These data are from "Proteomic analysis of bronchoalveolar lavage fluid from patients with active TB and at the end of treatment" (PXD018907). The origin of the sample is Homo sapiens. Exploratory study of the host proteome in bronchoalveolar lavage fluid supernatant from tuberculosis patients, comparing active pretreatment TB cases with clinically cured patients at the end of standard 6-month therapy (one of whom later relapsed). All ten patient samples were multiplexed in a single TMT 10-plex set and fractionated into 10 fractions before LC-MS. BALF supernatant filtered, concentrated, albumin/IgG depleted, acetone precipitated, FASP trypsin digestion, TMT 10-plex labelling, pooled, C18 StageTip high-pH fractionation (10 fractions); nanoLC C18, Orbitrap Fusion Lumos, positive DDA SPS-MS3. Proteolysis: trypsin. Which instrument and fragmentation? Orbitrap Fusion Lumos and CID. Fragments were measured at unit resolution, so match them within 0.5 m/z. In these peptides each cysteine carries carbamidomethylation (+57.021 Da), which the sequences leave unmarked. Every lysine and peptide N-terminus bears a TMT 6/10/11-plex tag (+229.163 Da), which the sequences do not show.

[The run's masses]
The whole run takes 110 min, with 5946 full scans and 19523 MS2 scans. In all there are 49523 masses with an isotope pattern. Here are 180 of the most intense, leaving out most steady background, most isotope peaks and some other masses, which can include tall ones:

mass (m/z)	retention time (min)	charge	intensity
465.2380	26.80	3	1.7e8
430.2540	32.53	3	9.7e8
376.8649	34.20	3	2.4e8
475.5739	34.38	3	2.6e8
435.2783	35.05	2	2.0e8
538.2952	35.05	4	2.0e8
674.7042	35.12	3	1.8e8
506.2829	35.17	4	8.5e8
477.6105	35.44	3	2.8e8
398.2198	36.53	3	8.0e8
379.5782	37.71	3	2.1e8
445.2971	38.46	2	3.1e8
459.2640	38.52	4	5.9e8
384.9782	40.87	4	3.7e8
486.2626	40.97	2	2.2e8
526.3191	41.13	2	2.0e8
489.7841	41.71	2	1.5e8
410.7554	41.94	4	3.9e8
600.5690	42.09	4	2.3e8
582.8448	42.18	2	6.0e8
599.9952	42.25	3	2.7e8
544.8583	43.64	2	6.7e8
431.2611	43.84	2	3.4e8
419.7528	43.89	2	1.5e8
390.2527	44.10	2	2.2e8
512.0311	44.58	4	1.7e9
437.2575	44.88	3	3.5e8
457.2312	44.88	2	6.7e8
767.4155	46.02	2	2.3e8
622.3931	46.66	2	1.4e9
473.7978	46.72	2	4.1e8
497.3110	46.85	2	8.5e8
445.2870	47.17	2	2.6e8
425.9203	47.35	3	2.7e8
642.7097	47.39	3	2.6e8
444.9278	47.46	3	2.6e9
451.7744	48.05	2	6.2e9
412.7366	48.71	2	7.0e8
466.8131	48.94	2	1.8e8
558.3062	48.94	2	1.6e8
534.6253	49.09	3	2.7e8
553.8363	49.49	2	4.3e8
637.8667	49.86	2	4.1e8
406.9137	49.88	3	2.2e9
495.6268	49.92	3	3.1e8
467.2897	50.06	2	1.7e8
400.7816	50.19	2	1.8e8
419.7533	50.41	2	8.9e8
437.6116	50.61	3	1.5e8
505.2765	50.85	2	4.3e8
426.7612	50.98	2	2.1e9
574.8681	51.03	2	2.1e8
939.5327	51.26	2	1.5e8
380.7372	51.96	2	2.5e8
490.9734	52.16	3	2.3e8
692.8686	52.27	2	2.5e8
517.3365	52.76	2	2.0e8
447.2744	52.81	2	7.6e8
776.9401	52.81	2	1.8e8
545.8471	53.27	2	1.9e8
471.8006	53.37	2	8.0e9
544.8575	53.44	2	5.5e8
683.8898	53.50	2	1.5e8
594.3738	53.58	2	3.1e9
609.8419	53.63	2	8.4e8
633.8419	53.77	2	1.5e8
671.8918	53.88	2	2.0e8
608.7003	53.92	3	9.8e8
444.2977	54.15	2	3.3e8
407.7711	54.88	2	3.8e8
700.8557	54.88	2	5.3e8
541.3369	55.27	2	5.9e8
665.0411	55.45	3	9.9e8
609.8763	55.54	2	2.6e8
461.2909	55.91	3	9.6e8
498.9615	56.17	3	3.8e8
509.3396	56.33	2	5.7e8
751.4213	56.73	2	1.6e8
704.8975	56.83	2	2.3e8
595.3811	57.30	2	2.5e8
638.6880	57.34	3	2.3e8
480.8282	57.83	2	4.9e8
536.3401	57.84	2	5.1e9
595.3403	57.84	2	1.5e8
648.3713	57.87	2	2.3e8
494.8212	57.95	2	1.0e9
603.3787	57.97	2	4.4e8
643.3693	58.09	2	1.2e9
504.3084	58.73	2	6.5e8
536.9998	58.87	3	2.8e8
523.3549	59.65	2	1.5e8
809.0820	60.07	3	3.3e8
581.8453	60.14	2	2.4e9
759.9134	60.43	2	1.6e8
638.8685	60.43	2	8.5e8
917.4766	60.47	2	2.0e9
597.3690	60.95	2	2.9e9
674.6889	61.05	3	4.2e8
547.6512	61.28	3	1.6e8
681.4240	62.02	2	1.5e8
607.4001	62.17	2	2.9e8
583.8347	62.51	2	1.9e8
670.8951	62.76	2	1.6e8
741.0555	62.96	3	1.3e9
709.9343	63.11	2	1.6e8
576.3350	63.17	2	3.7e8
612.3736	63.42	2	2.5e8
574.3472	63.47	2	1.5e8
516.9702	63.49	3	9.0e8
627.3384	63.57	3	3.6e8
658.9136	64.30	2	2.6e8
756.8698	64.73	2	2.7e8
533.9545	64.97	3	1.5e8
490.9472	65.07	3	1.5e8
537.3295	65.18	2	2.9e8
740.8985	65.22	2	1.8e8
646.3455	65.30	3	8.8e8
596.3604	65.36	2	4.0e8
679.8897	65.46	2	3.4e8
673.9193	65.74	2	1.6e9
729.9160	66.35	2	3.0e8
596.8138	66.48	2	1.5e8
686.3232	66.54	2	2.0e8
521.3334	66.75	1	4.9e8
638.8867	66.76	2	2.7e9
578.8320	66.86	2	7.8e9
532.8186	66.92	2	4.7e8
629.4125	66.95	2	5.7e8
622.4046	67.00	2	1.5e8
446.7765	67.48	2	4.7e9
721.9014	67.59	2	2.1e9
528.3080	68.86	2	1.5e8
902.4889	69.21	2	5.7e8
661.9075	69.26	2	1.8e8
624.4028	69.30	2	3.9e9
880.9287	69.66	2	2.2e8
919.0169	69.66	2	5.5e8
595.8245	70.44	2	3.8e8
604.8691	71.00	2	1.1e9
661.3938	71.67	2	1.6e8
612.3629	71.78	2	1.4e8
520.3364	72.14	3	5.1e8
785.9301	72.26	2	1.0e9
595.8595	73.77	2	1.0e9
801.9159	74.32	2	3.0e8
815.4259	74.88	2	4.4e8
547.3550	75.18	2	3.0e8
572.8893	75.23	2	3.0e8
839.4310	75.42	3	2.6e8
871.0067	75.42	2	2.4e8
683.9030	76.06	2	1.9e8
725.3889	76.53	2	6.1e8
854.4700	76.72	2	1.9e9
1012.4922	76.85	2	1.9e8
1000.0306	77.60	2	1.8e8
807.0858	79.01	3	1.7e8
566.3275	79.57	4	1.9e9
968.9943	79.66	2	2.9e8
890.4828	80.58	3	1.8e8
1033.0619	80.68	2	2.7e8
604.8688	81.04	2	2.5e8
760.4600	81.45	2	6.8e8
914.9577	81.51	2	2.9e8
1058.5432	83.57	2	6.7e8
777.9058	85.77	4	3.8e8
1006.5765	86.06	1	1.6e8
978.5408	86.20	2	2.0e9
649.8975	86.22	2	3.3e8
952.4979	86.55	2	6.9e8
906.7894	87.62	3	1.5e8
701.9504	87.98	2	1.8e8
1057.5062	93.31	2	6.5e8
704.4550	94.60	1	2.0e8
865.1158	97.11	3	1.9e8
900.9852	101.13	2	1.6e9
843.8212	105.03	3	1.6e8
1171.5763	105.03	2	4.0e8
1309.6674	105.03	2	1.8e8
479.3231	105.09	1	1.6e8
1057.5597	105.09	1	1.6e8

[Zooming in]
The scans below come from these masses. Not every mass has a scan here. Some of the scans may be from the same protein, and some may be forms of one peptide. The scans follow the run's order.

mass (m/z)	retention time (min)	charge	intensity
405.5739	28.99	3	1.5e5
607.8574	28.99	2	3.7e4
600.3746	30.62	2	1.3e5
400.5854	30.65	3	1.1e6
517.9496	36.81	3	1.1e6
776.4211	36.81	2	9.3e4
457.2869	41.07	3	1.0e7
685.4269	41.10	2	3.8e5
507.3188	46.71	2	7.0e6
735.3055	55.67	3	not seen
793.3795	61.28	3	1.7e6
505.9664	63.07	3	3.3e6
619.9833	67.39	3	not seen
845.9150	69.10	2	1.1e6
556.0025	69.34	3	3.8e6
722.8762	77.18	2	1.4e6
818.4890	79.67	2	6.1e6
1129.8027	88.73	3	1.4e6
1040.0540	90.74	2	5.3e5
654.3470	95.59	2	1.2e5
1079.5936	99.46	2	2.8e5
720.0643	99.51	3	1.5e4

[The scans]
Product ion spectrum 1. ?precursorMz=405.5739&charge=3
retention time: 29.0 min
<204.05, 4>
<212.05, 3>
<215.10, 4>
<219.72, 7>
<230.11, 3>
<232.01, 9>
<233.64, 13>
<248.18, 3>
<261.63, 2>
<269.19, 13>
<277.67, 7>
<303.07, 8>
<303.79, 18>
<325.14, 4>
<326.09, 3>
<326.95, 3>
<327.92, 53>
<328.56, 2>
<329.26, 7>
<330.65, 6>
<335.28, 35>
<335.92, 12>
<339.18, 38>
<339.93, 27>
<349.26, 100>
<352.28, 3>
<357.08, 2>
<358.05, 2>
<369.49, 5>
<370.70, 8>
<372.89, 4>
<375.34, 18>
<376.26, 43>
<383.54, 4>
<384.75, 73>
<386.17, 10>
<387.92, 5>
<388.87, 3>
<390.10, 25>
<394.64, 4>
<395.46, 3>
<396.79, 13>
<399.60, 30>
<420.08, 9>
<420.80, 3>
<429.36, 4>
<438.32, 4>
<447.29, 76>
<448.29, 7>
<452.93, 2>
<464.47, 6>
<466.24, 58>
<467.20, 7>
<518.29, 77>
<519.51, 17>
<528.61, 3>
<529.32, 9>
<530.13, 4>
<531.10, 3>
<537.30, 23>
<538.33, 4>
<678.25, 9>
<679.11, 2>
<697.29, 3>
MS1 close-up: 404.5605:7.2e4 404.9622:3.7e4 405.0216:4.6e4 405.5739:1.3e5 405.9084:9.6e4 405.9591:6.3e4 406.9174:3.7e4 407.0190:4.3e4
What each peak is: b4++ at 349.26; y3 at 518.29; y2 at 447.29; b5++ at 384.75; b2 at 466.24; y1 at 376.26; prec-H2O+++ at 399.60; b3 at 537.30; y5++ at 375.34; b3++ at 269.19; b2++ at 233.64; b6++ at 420.08; y4 at 678.25; b2 isotope at 467.20; b1 at 329.26; b3 isotope at 538.33; b4 at 697.29; y4 isotope at 679.11
Suggested sequence: VHACAAK, near certain
Source protein: Mucin-5B (MUC5B, Q9HC84) (or a close relative)

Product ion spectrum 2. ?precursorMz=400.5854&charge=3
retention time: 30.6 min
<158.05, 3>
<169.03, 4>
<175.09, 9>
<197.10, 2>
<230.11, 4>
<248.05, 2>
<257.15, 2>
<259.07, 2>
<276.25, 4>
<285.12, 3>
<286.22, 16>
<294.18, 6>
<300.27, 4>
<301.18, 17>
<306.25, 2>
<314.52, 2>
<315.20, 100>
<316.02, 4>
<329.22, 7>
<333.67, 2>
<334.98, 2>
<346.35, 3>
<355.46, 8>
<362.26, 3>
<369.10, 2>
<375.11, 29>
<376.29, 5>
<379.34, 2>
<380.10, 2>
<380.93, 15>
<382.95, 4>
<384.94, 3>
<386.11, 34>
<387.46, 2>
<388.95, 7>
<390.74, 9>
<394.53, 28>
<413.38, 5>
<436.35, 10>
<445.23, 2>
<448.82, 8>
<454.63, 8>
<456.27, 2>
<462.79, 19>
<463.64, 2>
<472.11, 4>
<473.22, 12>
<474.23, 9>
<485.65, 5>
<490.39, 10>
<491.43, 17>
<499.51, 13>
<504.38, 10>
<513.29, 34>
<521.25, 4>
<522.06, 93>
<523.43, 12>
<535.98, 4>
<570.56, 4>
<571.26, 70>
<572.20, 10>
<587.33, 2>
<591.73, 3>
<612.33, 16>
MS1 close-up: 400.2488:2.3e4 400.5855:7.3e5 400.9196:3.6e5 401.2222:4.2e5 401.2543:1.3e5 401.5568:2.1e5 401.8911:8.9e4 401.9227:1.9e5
What each peak is: b4++ at 315.20; y5 at 571.26; b2 at 386.11; b8++ at 513.29; y3 at 375.11; prec-H2O+++ at 394.53; b7++ at 462.79; a1 at 301.18; b4-NH3 at 612.33; y5++ at 286.22; b3 at 473.22; b8-H2O++ at 504.38; y5 isotope at 572.20; y8++ at 436.35; y1 at 175.09; b1 at 329.22; y3 isotope at 376.29; y1-NH3 at 158.05; a3 at 445.23; y2-NH3 at 259.07
Suggested sequence: VGSRPVVTR, near certain
Source protein: Mucin-5B (MUC5B, Q9HC84)

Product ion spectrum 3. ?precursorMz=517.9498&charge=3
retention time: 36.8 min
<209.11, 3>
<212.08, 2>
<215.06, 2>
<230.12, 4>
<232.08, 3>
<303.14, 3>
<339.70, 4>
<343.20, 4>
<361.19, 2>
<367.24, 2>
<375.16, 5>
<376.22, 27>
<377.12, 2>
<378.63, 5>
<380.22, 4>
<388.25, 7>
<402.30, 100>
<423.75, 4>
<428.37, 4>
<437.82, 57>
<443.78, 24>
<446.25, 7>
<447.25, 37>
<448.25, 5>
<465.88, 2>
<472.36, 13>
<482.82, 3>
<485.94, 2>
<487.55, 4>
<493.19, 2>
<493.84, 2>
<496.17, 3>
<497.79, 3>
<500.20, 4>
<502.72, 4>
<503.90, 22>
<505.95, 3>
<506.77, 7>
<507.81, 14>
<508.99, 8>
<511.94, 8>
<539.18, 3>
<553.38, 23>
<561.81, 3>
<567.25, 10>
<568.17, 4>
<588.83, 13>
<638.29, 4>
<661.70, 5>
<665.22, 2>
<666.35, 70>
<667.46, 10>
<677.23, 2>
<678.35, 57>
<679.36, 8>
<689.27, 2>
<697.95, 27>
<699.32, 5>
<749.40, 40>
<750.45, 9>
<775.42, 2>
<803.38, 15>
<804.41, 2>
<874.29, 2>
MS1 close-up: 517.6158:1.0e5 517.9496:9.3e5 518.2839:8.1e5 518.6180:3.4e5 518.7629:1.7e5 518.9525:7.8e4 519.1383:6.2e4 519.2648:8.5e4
Compared with scan 1, the neutral mass is about 337.13 Da heavier. The peaks in common include that scan's y1, y2, y4 and y5++. Moved by the same mass, divided by the ion's charge: scan 1's b1 to 666.35 (b4 here), b2 to 803.38 (b5 here), b2++ to 402.30 (b5++ here), b3++ to 437.82 (b6++ here), b5++ to 553.38 (b8++ here).
What each peak is: b5++ at 402.30; b4 at 666.35; b6++ at 437.82; y4 at 678.35; y5 at 749.40; y2 at 447.25; y1 at 376.22; y6++ at 443.78; b8++ at 553.38; b5 at 803.38; b9++ at 588.83; b4 isotope at 667.46; b3 at 567.25; y5 isotope at 750.45; y4 isotope at 679.36; y2 isotope at 448.25; y5++ at 375.16; b3 isotope at 568.17; y4++ at 339.70; y1 isotope at 377.12; b5 isotope at 804.41
Suggested sequence: SSYVHACAAK, near certain
Source protein: Mucin-5B (MUC5B, Q9HC84) (or a close relative)

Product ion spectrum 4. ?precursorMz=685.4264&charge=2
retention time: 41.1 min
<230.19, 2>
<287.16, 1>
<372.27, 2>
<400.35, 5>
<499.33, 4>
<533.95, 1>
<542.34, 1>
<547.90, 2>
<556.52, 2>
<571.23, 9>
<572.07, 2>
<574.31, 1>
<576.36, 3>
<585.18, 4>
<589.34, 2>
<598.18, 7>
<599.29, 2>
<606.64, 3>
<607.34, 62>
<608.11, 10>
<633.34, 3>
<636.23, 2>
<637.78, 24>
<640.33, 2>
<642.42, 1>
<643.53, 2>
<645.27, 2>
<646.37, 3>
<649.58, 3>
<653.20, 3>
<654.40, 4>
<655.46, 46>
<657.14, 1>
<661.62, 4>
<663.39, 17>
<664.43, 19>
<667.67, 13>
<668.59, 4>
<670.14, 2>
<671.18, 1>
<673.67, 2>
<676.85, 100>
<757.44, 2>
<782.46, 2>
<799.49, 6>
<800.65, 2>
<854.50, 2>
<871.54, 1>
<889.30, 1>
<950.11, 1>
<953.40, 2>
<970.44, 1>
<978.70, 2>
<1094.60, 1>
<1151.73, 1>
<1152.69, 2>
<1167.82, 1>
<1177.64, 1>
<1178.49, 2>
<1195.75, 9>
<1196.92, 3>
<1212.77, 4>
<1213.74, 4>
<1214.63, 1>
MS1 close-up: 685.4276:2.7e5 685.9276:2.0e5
Against scan 2, this peptide measures about 170.10 Da heavier. Recurring here: scan 2's y5. Moved by the same mass, divided by the ion's charge: that scan's b1 to 499.33 (b3 here), b2 to 556.52 (b4 here), b7++ to 547.90 (b9++ here).
What each peak is: prec-H2O++ at 676.85; b10 at 1195.75; y5 at 571.23; b6 at 799.49; b2 at 400.35; b3 at 499.33; b10 isotope at 1196.92; b9++ at 547.90; b4 at 556.52; y8-NH3 at 854.50; y5 isotope at 572.07; b6 isotope at 800.65
Suggested sequence: GLVGSRPVVTR, near certain
Source protein: Mucin-5B (MUC5B, Q9HC84)

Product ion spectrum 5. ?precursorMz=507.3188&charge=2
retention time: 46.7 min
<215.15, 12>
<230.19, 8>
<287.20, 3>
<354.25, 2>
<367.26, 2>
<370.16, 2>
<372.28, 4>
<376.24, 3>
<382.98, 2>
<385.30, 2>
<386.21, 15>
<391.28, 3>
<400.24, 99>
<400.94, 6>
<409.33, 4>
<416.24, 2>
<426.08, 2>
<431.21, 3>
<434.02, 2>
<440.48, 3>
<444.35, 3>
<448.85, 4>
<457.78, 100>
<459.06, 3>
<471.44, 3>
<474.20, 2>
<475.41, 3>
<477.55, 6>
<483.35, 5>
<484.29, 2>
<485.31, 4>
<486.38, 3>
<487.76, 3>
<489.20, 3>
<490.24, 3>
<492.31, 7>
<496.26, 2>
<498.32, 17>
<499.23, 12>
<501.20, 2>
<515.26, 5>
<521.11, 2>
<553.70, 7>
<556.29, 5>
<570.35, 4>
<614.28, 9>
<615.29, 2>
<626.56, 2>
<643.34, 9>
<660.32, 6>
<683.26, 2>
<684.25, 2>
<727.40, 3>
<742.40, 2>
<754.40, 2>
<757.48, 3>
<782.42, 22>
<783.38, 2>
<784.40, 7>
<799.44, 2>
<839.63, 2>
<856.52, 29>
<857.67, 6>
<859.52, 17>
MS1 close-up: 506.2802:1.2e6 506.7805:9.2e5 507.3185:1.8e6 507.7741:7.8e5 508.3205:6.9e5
Compared with scan 4, this peptide measures about 356.22 Da lighter. Recurring here: that scan's b2, b4 and b6. Shifted by that mass: scan 4's y5 to 215.15 (y2 here).
What each peak is: b2 at 400.24; b6-NH3 at 782.42; prec-H2O++ at 498.32; y2 at 215.15; y6 at 614.28; b5 at 643.34; y5 at 515.26; b4 at 556.29; a2 at 372.28; b1 at 287.20; y7 at 727.40; b6 at 799.44; y6 isotope at 615.29; y3-NH3 at 354.25; b6-NH3 isotope at 783.38
Suggested sequence: GLVGSRPV, near certain
Source protein: Mucin-5B (MUC5B, Q9HC84)

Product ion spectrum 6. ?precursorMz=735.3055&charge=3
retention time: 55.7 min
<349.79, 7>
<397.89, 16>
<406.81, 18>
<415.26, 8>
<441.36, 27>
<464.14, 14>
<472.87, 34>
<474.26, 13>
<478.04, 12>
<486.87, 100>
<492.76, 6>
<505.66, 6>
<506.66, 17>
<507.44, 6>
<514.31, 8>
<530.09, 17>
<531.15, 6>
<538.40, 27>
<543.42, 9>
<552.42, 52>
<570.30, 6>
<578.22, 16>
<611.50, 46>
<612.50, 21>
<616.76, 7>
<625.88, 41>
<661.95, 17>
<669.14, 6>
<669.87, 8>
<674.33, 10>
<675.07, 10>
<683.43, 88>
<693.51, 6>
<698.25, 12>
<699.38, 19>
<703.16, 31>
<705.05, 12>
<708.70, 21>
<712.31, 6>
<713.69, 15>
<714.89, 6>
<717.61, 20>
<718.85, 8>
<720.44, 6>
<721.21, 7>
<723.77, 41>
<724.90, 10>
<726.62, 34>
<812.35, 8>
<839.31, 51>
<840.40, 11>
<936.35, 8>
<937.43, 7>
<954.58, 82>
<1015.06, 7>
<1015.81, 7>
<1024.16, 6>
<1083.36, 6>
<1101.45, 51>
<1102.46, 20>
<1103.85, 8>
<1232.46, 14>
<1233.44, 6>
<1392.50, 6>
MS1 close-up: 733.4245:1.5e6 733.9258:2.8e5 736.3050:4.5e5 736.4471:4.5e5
What each peak is: b6++ at 486.87; b9++ at 683.43; b7++ at 552.42; y8 at 1101.45; y6 at 839.31; b3 at 611.50; b8++ at 625.88; b3 isotope at 612.50; y8 isotope at 1102.46; b5++ at 406.81; y4 at 578.22; y9 at 1232.46; y3 at 464.14; b2 at 474.26; y6 isotope at 840.40; b9-H2O++ at 674.33; b7-H2O++ at 543.42; b5 at 812.35; y7-H2O at 936.35; b4++ at 349.79; y5-NH3 at 721.21; y9 isotope at 1233.44; y10 at 1392.50
Suggested sequence: PFHSNCMFDTCNCER, near certain
Source protein: Mucin-5B (MUC5B, Q9HC84)

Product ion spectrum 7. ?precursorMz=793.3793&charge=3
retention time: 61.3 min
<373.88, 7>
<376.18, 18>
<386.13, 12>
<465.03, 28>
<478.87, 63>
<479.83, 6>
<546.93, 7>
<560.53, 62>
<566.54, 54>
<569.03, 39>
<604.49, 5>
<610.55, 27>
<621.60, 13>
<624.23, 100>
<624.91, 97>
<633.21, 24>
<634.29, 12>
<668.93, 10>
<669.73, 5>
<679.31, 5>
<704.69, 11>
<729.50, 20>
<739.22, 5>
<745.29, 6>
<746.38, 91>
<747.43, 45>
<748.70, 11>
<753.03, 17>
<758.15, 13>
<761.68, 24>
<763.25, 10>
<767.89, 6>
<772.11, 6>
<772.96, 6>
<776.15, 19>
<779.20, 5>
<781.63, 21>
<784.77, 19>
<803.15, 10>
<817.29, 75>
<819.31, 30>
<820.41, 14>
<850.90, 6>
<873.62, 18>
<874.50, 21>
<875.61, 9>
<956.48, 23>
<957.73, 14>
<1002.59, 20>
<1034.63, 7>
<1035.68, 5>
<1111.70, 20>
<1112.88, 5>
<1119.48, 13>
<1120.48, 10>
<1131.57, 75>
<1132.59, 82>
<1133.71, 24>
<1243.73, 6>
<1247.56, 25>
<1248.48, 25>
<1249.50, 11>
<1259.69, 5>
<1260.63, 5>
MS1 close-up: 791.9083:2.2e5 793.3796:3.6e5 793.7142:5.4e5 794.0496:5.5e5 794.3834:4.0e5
What each peak is: b8++ at 624.23; y4 at 746.38; b12++ or y5 at 817.29; y8 at 1131.57; b6++ at 478.87; b7++ at 560.53; y8++ at 566.54; y4 isotope at 747.43; b5 at 819.31; b8 at 1247.56; b8 isotope at 1248.48; b4 at 633.21; b6 at 956.48; y6 at 874.50; b11++ at 781.63; y12++ at 873.62; y1 at 376.18; b10++ at 753.03; b5 isotope at 820.41; b7 at 1119.48; b4 isotope at 634.29; b7 isotope at 1120.48; y6 isotope at 875.61; y4++ at 373.88; y7 at 1034.63; y7 isotope at 1035.68; y9 at 1259.69; y9 isotope at 1260.63
Suggested sequence: GGCEWHYQPCGAPCLK, near certain
Source protein: Mucin-5B (MUC5B, Q9HC84)

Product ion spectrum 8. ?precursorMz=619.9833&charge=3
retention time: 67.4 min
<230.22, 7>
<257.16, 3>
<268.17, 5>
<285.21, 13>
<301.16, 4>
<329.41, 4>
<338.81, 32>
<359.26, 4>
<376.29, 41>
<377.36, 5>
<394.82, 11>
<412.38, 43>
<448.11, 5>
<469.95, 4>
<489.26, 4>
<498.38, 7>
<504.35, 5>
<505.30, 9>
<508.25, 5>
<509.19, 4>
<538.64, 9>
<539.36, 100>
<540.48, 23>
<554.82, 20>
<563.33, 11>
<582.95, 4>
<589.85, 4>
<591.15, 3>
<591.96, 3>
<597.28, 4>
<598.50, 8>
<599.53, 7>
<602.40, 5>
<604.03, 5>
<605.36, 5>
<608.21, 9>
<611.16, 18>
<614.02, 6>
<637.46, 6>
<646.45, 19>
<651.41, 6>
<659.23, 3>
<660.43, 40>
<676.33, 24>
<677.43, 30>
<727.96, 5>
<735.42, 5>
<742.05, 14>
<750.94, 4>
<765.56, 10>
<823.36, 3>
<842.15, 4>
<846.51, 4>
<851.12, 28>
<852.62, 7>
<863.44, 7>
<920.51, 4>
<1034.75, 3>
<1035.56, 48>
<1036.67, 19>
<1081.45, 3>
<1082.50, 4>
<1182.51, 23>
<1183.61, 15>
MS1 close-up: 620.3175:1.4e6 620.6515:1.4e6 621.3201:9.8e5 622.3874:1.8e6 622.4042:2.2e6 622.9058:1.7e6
What each peak is: y2 at 539.36; b7 at 1035.56; y4++ at 412.38; y1 at 376.29; b9++ at 660.43; y3++ at 338.81; b4 at 677.43; y3 at 676.33; b8 at 1182.51; y2 isotope at 540.48; b7 isotope at 1036.67; b8 isotope at 1183.61; b10++ at 742.05; y7+++ at 394.82; y10++ at 765.56; y6++ at 498.38; b5 at 863.44; y1 isotope at 377.36; b6 at 920.51; b2 at 489.26; b1 at 329.41; y5++ at 469.95; a1 at 301.16; y1-NH3 at 359.26; y4 at 823.36
Suggested sequence: VCSTWGDFHYK, near certain
Source protein: Mucin-5B (MUC5B, Q9HC84)

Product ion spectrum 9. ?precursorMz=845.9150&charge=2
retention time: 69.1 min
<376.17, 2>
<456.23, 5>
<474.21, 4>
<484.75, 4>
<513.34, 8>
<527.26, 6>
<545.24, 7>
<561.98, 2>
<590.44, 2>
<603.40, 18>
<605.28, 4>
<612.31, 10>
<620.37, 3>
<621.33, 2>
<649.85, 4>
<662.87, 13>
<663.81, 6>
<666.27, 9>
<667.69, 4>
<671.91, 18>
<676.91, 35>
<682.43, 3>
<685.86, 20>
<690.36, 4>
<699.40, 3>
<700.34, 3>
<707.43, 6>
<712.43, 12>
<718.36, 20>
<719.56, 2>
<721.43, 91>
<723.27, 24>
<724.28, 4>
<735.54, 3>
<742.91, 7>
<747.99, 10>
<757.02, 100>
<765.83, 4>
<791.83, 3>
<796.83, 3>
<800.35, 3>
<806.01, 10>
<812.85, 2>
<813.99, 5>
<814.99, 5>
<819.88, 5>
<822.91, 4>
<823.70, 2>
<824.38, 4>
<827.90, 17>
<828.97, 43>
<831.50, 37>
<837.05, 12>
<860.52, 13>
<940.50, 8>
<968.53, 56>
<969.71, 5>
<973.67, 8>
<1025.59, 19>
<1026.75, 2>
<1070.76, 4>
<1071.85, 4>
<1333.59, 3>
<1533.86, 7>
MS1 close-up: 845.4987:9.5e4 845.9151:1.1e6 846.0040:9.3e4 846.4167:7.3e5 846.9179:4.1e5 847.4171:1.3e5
What each peak is: b12++ at 757.02; b11++ at 721.43; b6 at 968.53; b5 at 831.50; b10-H2O++ at 676.91; y7 at 723.27; b4 at 718.36; b10++ at 685.86; b7 at 1025.59; b9-H2O++ at 603.40; y8 at 860.52; prec-H2O++ at 837.05; b11-H2O++ at 712.43; b12-H2O++ at 747.99; b9++ at 612.31; y6 at 666.27; a6 at 940.50; y9 at 973.67; b6 isotope at 969.71; y7 isotope at 724.28; a4 at 690.36; b3 at 605.28; b4-H2O at 700.34; y12 at 1333.59; b7 isotope at 1026.75; b4 isotope at 719.56
Suggested sequence: QCSILHGPTFAAC, near certain
Source protein: Mucin-5B (MUC5B, Q9HC84) (or a close relative)

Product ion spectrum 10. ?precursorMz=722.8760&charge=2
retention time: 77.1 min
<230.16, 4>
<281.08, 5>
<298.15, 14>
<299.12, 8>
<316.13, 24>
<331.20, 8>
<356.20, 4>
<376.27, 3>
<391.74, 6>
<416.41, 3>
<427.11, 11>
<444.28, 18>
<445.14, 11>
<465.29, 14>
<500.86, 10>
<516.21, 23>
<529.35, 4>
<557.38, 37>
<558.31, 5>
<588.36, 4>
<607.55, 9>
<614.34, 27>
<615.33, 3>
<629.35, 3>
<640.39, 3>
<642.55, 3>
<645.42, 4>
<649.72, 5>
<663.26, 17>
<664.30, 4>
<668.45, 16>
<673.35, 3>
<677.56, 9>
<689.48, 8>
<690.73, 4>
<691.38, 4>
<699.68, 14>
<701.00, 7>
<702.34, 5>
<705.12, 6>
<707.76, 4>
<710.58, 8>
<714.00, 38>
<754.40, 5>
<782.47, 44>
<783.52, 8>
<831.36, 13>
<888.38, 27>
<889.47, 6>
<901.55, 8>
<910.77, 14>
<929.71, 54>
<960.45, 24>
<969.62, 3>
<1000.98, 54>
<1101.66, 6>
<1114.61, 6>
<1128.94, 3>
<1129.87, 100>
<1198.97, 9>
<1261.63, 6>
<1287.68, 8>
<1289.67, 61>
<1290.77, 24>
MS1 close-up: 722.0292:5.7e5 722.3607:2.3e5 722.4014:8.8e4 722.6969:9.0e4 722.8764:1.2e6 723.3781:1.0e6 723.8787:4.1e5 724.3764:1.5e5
What each peak is: b10 at 1289.67; b7 at 929.71; b6 at 782.47; prec-H2O++ at 714.00; b3 at 557.38; y8 at 888.38; b4 at 614.34; b10 isotope at 1290.77; y2 at 316.13; y4 at 516.21; b2 at 444.28; y5 at 663.26; y2-H2O at 298.15; y7 at 831.36; y3-H2O at 427.11; y3 at 445.14; b6 isotope at 783.52; a7 at 901.55; b1 at 331.20; y8 isotope at 889.47; a9 at 1101.66; y10 at 1114.61; b3 isotope at 558.31; a3 at 529.35; y5 isotope at 664.30; b4 isotope at 615.33
Suggested sequence: TLLGPAFAECH, near certain
Source protein: Mucin-5B (MUC5B, Q9HC84)

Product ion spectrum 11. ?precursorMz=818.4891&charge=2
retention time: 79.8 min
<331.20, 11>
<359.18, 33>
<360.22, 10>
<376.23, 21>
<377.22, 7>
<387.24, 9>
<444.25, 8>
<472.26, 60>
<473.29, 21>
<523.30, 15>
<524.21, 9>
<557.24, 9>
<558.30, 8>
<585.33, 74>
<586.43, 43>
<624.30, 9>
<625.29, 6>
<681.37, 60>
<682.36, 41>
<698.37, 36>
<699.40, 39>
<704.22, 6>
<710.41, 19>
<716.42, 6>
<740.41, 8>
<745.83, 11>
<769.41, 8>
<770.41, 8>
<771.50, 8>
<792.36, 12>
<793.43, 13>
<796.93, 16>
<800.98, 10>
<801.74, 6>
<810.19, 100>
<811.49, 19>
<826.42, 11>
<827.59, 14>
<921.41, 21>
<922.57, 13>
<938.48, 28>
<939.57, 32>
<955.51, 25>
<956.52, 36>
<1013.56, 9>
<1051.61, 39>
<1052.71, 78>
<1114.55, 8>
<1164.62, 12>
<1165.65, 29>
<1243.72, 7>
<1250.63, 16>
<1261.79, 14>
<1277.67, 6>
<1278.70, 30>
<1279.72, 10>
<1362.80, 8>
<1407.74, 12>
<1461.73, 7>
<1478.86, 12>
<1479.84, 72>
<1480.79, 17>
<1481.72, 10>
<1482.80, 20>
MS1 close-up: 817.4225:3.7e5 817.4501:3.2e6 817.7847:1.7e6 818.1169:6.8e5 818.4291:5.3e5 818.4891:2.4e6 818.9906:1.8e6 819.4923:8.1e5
What each peak is: b3 at 585.33; y4 at 681.37; b2 at 472.26; y7 at 1051.61; b4 at 698.37; b1 at 359.18; y6 at 938.48; b6 at 955.51; y6-NH3 at 921.41; y1 at 376.23; b2 isotope at 473.29; y2 at 523.30; y6-NH3 isotope at 922.57; y5-NH3 at 793.43; y5-H2O at 792.36; y8 at 1164.62; a1 at 331.20; b5 at 826.42; b1 isotope at 360.22; y3 at 624.30; a2 at 444.25; b9-NH3 at 1243.72; y1 isotope at 377.22; y9 at 1277.67
Suggested sequence: ELILQEGTFK, near certain
Source protein: Mucin-5B (MUC5B, Q9HC84)

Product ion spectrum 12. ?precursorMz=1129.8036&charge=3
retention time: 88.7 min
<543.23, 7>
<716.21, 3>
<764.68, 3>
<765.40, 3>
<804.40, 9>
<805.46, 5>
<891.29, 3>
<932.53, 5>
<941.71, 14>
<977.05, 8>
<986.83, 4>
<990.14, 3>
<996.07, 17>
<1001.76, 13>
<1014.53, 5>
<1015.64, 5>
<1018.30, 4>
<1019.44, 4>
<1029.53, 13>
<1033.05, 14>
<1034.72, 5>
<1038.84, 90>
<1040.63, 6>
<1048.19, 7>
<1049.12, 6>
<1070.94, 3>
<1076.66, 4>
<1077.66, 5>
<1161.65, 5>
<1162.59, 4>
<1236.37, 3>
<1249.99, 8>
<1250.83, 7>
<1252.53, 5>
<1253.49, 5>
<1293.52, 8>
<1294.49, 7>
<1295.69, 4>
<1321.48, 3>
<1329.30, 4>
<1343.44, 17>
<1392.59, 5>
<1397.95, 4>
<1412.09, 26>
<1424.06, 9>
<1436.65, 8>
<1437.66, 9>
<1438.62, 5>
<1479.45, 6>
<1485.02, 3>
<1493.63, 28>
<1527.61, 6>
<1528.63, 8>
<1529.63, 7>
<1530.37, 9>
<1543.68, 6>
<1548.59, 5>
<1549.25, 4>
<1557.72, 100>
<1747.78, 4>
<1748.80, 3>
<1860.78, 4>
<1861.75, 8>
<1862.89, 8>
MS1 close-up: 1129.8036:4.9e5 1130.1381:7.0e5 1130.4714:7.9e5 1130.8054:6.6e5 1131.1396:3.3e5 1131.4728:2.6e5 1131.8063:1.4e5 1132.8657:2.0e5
What each peak is: b5 at 804.40; y10 at 1293.52; b10 at 1436.65; b3 at 543.23; y10 isotope at 1294.49; b15++ at 1048.19; y12 at 1527.61; b8 at 1161.65; b7 at 1014.53; b5 isotope at 805.46; b13 at 1860.78; b8 isotope at 1162.59; b16++ at 1076.66; b9 at 1321.48; y9 at 1236.37
Suggested sequence: TPDTCPLFCDFYNPHGGCEWHYQPC, near certain
Source protein: Mucin-5B (MUC5B, Q9HC84)

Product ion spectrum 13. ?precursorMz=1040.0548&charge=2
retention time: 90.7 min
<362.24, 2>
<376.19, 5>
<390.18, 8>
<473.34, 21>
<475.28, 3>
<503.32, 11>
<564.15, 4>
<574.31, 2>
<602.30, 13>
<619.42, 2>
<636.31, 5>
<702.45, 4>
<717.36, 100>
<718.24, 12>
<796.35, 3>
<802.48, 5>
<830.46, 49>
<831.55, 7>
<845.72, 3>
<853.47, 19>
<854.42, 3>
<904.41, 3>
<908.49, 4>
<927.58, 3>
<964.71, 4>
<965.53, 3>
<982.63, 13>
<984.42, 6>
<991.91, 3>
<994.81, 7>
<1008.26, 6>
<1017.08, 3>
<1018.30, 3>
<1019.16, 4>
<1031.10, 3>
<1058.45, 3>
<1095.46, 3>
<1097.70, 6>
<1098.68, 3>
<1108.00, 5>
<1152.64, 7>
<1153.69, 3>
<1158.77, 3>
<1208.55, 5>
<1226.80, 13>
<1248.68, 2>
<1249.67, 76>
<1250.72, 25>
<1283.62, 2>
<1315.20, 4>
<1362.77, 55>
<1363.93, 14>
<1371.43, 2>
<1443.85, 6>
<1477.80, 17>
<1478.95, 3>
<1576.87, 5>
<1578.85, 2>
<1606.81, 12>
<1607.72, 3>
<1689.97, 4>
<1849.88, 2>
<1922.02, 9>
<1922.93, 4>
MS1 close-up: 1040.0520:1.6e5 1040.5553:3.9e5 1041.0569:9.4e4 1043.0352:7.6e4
What each peak is: b4 at 717.36; y9 at 1249.67; y10 at 1362.77; b5 at 830.46; y9 isotope at 1250.72; y2 at 473.34; y5 at 853.47; y11 at 1477.80; y10 isotope at 1363.93; b3 at 602.30; b9 at 1226.80; y6 at 982.63; b4 isotope at 718.24; b12 at 1606.81; b2 at 503.32; b1 at 390.18; b5 isotope at 831.55; y8 at 1152.64; b8 at 1097.70; b7 at 984.42; b11 at 1443.85; y12 at 1576.87; y1 at 376.19; y3 at 636.31; a5 at 802.48; y13 at 1689.97; b12 isotope at 1607.72; y13++ at 845.72; a2 at 475.28; b6 at 927.58; b8 isotope at 1098.68; y4 at 796.35; y7 at 1095.46; y11 isotope at 1478.95; y5 isotope at 854.42; y8 isotope at 1153.69; prec-H2O++ at 1031.10; a12 at 1578.85; y3-NH3 at 619.42; a1 at 362.24; b10 at 1283.62; a3 at 574.31
Suggested sequence: CLVDLPGLEGCYPK, near certain
Source protein: Mucin-5B (MUC5B, Q9HC84)

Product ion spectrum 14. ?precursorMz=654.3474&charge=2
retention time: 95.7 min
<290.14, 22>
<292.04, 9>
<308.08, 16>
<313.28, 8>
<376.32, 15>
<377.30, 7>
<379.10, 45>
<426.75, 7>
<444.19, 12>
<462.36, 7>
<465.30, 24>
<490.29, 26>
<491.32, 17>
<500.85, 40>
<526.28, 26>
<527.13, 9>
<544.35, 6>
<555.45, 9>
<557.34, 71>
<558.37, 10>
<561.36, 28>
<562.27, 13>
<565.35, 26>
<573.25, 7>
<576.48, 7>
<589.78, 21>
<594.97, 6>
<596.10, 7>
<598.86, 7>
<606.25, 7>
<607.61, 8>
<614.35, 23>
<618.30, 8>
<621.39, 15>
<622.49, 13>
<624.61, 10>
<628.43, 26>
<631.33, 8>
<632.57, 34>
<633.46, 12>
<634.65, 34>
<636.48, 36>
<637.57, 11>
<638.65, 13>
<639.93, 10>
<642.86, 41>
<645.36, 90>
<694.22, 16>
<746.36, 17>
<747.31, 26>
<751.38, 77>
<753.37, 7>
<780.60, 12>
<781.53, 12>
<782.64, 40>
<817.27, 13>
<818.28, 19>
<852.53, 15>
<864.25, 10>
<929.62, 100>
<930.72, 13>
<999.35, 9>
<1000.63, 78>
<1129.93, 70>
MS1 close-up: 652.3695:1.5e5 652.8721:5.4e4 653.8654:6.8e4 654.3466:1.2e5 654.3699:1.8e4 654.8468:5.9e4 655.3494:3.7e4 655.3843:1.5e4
Compared with scan 10, the neutral mass is about 137.06 Da lighter. Shared peaks include that scan's b2, b3, b4, b6 and b7. Shifted by that mass: scan 10's y3 to 308.08 (y2 here), y4 to 379.10 (y3 here), y5 to 526.28 (y4 here), y7 to 694.22 (y6 here), y8 to 751.38 (y7 here).
What each peak is: b7 at 929.62; prec-H2O++ at 645.36; b8 at 1000.63; y7 at 751.38; b3 at 557.34; b9 at 1129.93; y3 at 379.10; b6 at 782.64; y4 at 526.28; b4 at 614.35; y2-H2O at 290.14; y2 at 308.08; y6 at 694.22; b7 isotope at 930.72; b2 at 444.19; y8 at 864.25; b3 isotope at 558.37; y4 isotope at 527.13
Suggested sequence: TLLGPAFAEC, near certain
Source protein: Mucin-5B (MUC5B, Q9HC84)

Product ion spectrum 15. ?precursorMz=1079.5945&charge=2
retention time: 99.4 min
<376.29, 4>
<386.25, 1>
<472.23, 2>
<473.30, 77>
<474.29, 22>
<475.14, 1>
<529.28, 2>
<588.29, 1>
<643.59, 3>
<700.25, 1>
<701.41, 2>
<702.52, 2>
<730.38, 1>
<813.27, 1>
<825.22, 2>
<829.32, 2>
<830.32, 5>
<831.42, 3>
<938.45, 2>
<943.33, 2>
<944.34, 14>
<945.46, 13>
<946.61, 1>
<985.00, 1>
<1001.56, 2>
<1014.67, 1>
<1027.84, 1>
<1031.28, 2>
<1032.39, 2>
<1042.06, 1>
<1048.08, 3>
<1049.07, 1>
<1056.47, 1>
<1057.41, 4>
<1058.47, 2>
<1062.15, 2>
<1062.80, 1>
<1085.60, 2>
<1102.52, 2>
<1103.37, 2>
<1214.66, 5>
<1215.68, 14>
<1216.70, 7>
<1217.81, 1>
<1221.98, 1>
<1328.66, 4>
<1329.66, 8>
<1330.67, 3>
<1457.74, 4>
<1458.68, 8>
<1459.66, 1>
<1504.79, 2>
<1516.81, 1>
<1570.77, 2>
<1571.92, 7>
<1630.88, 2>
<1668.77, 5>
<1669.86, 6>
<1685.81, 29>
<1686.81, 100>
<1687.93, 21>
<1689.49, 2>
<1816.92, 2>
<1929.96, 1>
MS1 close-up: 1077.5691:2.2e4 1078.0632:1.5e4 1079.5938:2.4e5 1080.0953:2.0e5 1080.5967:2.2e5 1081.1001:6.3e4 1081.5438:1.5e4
What each peak is: y2 at 473.30; b13 at 1685.81; y2 isotope at 474.29; b9 at 1215.68; b6 at 944.34; y10 at 1329.66; y11 at 1458.68; b9 isotope at 1216.70; b13-NH3 isotope at 1669.86; y9 at 1214.66; b13-NH3 at 1668.77; y5 at 830.32; b11 at 1457.74; y1 at 376.29; b10 at 1328.66; y10 isotope at 1330.67; y5 isotope at 831.42; y6 at 943.33; b8 at 1102.52; b5 at 829.32; y4 at 701.41; b8 isotope at 1103.37; y11 isotope at 1459.66
Suggested sequence: LWNGEDSALLELDPK, near certain
Source protein: Mucin-5B (MUC5B, Q9HC84)

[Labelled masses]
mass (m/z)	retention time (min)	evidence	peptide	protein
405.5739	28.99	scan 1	VHACAAK	MUC5B (or a close relative)
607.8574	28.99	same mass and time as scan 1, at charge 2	VHACAAK	MUC5B (or a close relative)
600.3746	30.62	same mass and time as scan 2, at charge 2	VGSRPVVTR	MUC5B
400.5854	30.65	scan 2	VGSRPVVTR	MUC5B
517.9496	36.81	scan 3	SSYVHACAAK	MUC5B (or a close relative)
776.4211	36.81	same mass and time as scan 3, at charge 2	SSYVHACAAK	MUC5B (or a close relative)
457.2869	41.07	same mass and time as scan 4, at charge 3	GLVGSRPVVTR	MUC5B
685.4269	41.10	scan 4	GLVGSRPVVTR	MUC5B
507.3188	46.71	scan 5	GLVGSRPV	MUC5B
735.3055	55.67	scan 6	PFHSNCMFDTCNCER	MUC5B
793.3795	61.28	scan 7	GGCEWHYQPCGAPCLK	MUC5B
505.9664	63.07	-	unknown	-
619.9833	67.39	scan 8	VCSTWGDFHYK	MUC5B
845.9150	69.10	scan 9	QCSILHGPTFAAC	MUC5B (or a close relative)
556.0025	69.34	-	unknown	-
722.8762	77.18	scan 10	TLLGPAFAECH	MUC5B
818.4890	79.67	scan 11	ELILQEGTFK	MUC5B
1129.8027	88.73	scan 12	TPDTCPLFCDFYNPHGGCEWHYQPC	MUC5B
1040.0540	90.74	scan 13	CLVDLPGLEGCYPK	MUC5B
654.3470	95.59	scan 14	TLLGPAFAEC	MUC5B
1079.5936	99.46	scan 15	LWNGEDSALLELDPK	MUC5B
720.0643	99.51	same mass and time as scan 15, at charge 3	LWNGEDSALLELDPK	MUC5B

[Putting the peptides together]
- Scans 1, 2, 3, 4, 5, 6, 7, 8, 9, 10, 11, 12, 13, 14 and 15: 15 peptides of Mucin-5B (MUC5B, Q9HC84). These scans cover residues 76-86, 121-131, 184-198, 265-275, 643-657, 667-676, 963-972, 1084-1096, 1147-1177 and 1186-1199 of its 5762 residues. 3 of the peptides could also come from a close relative.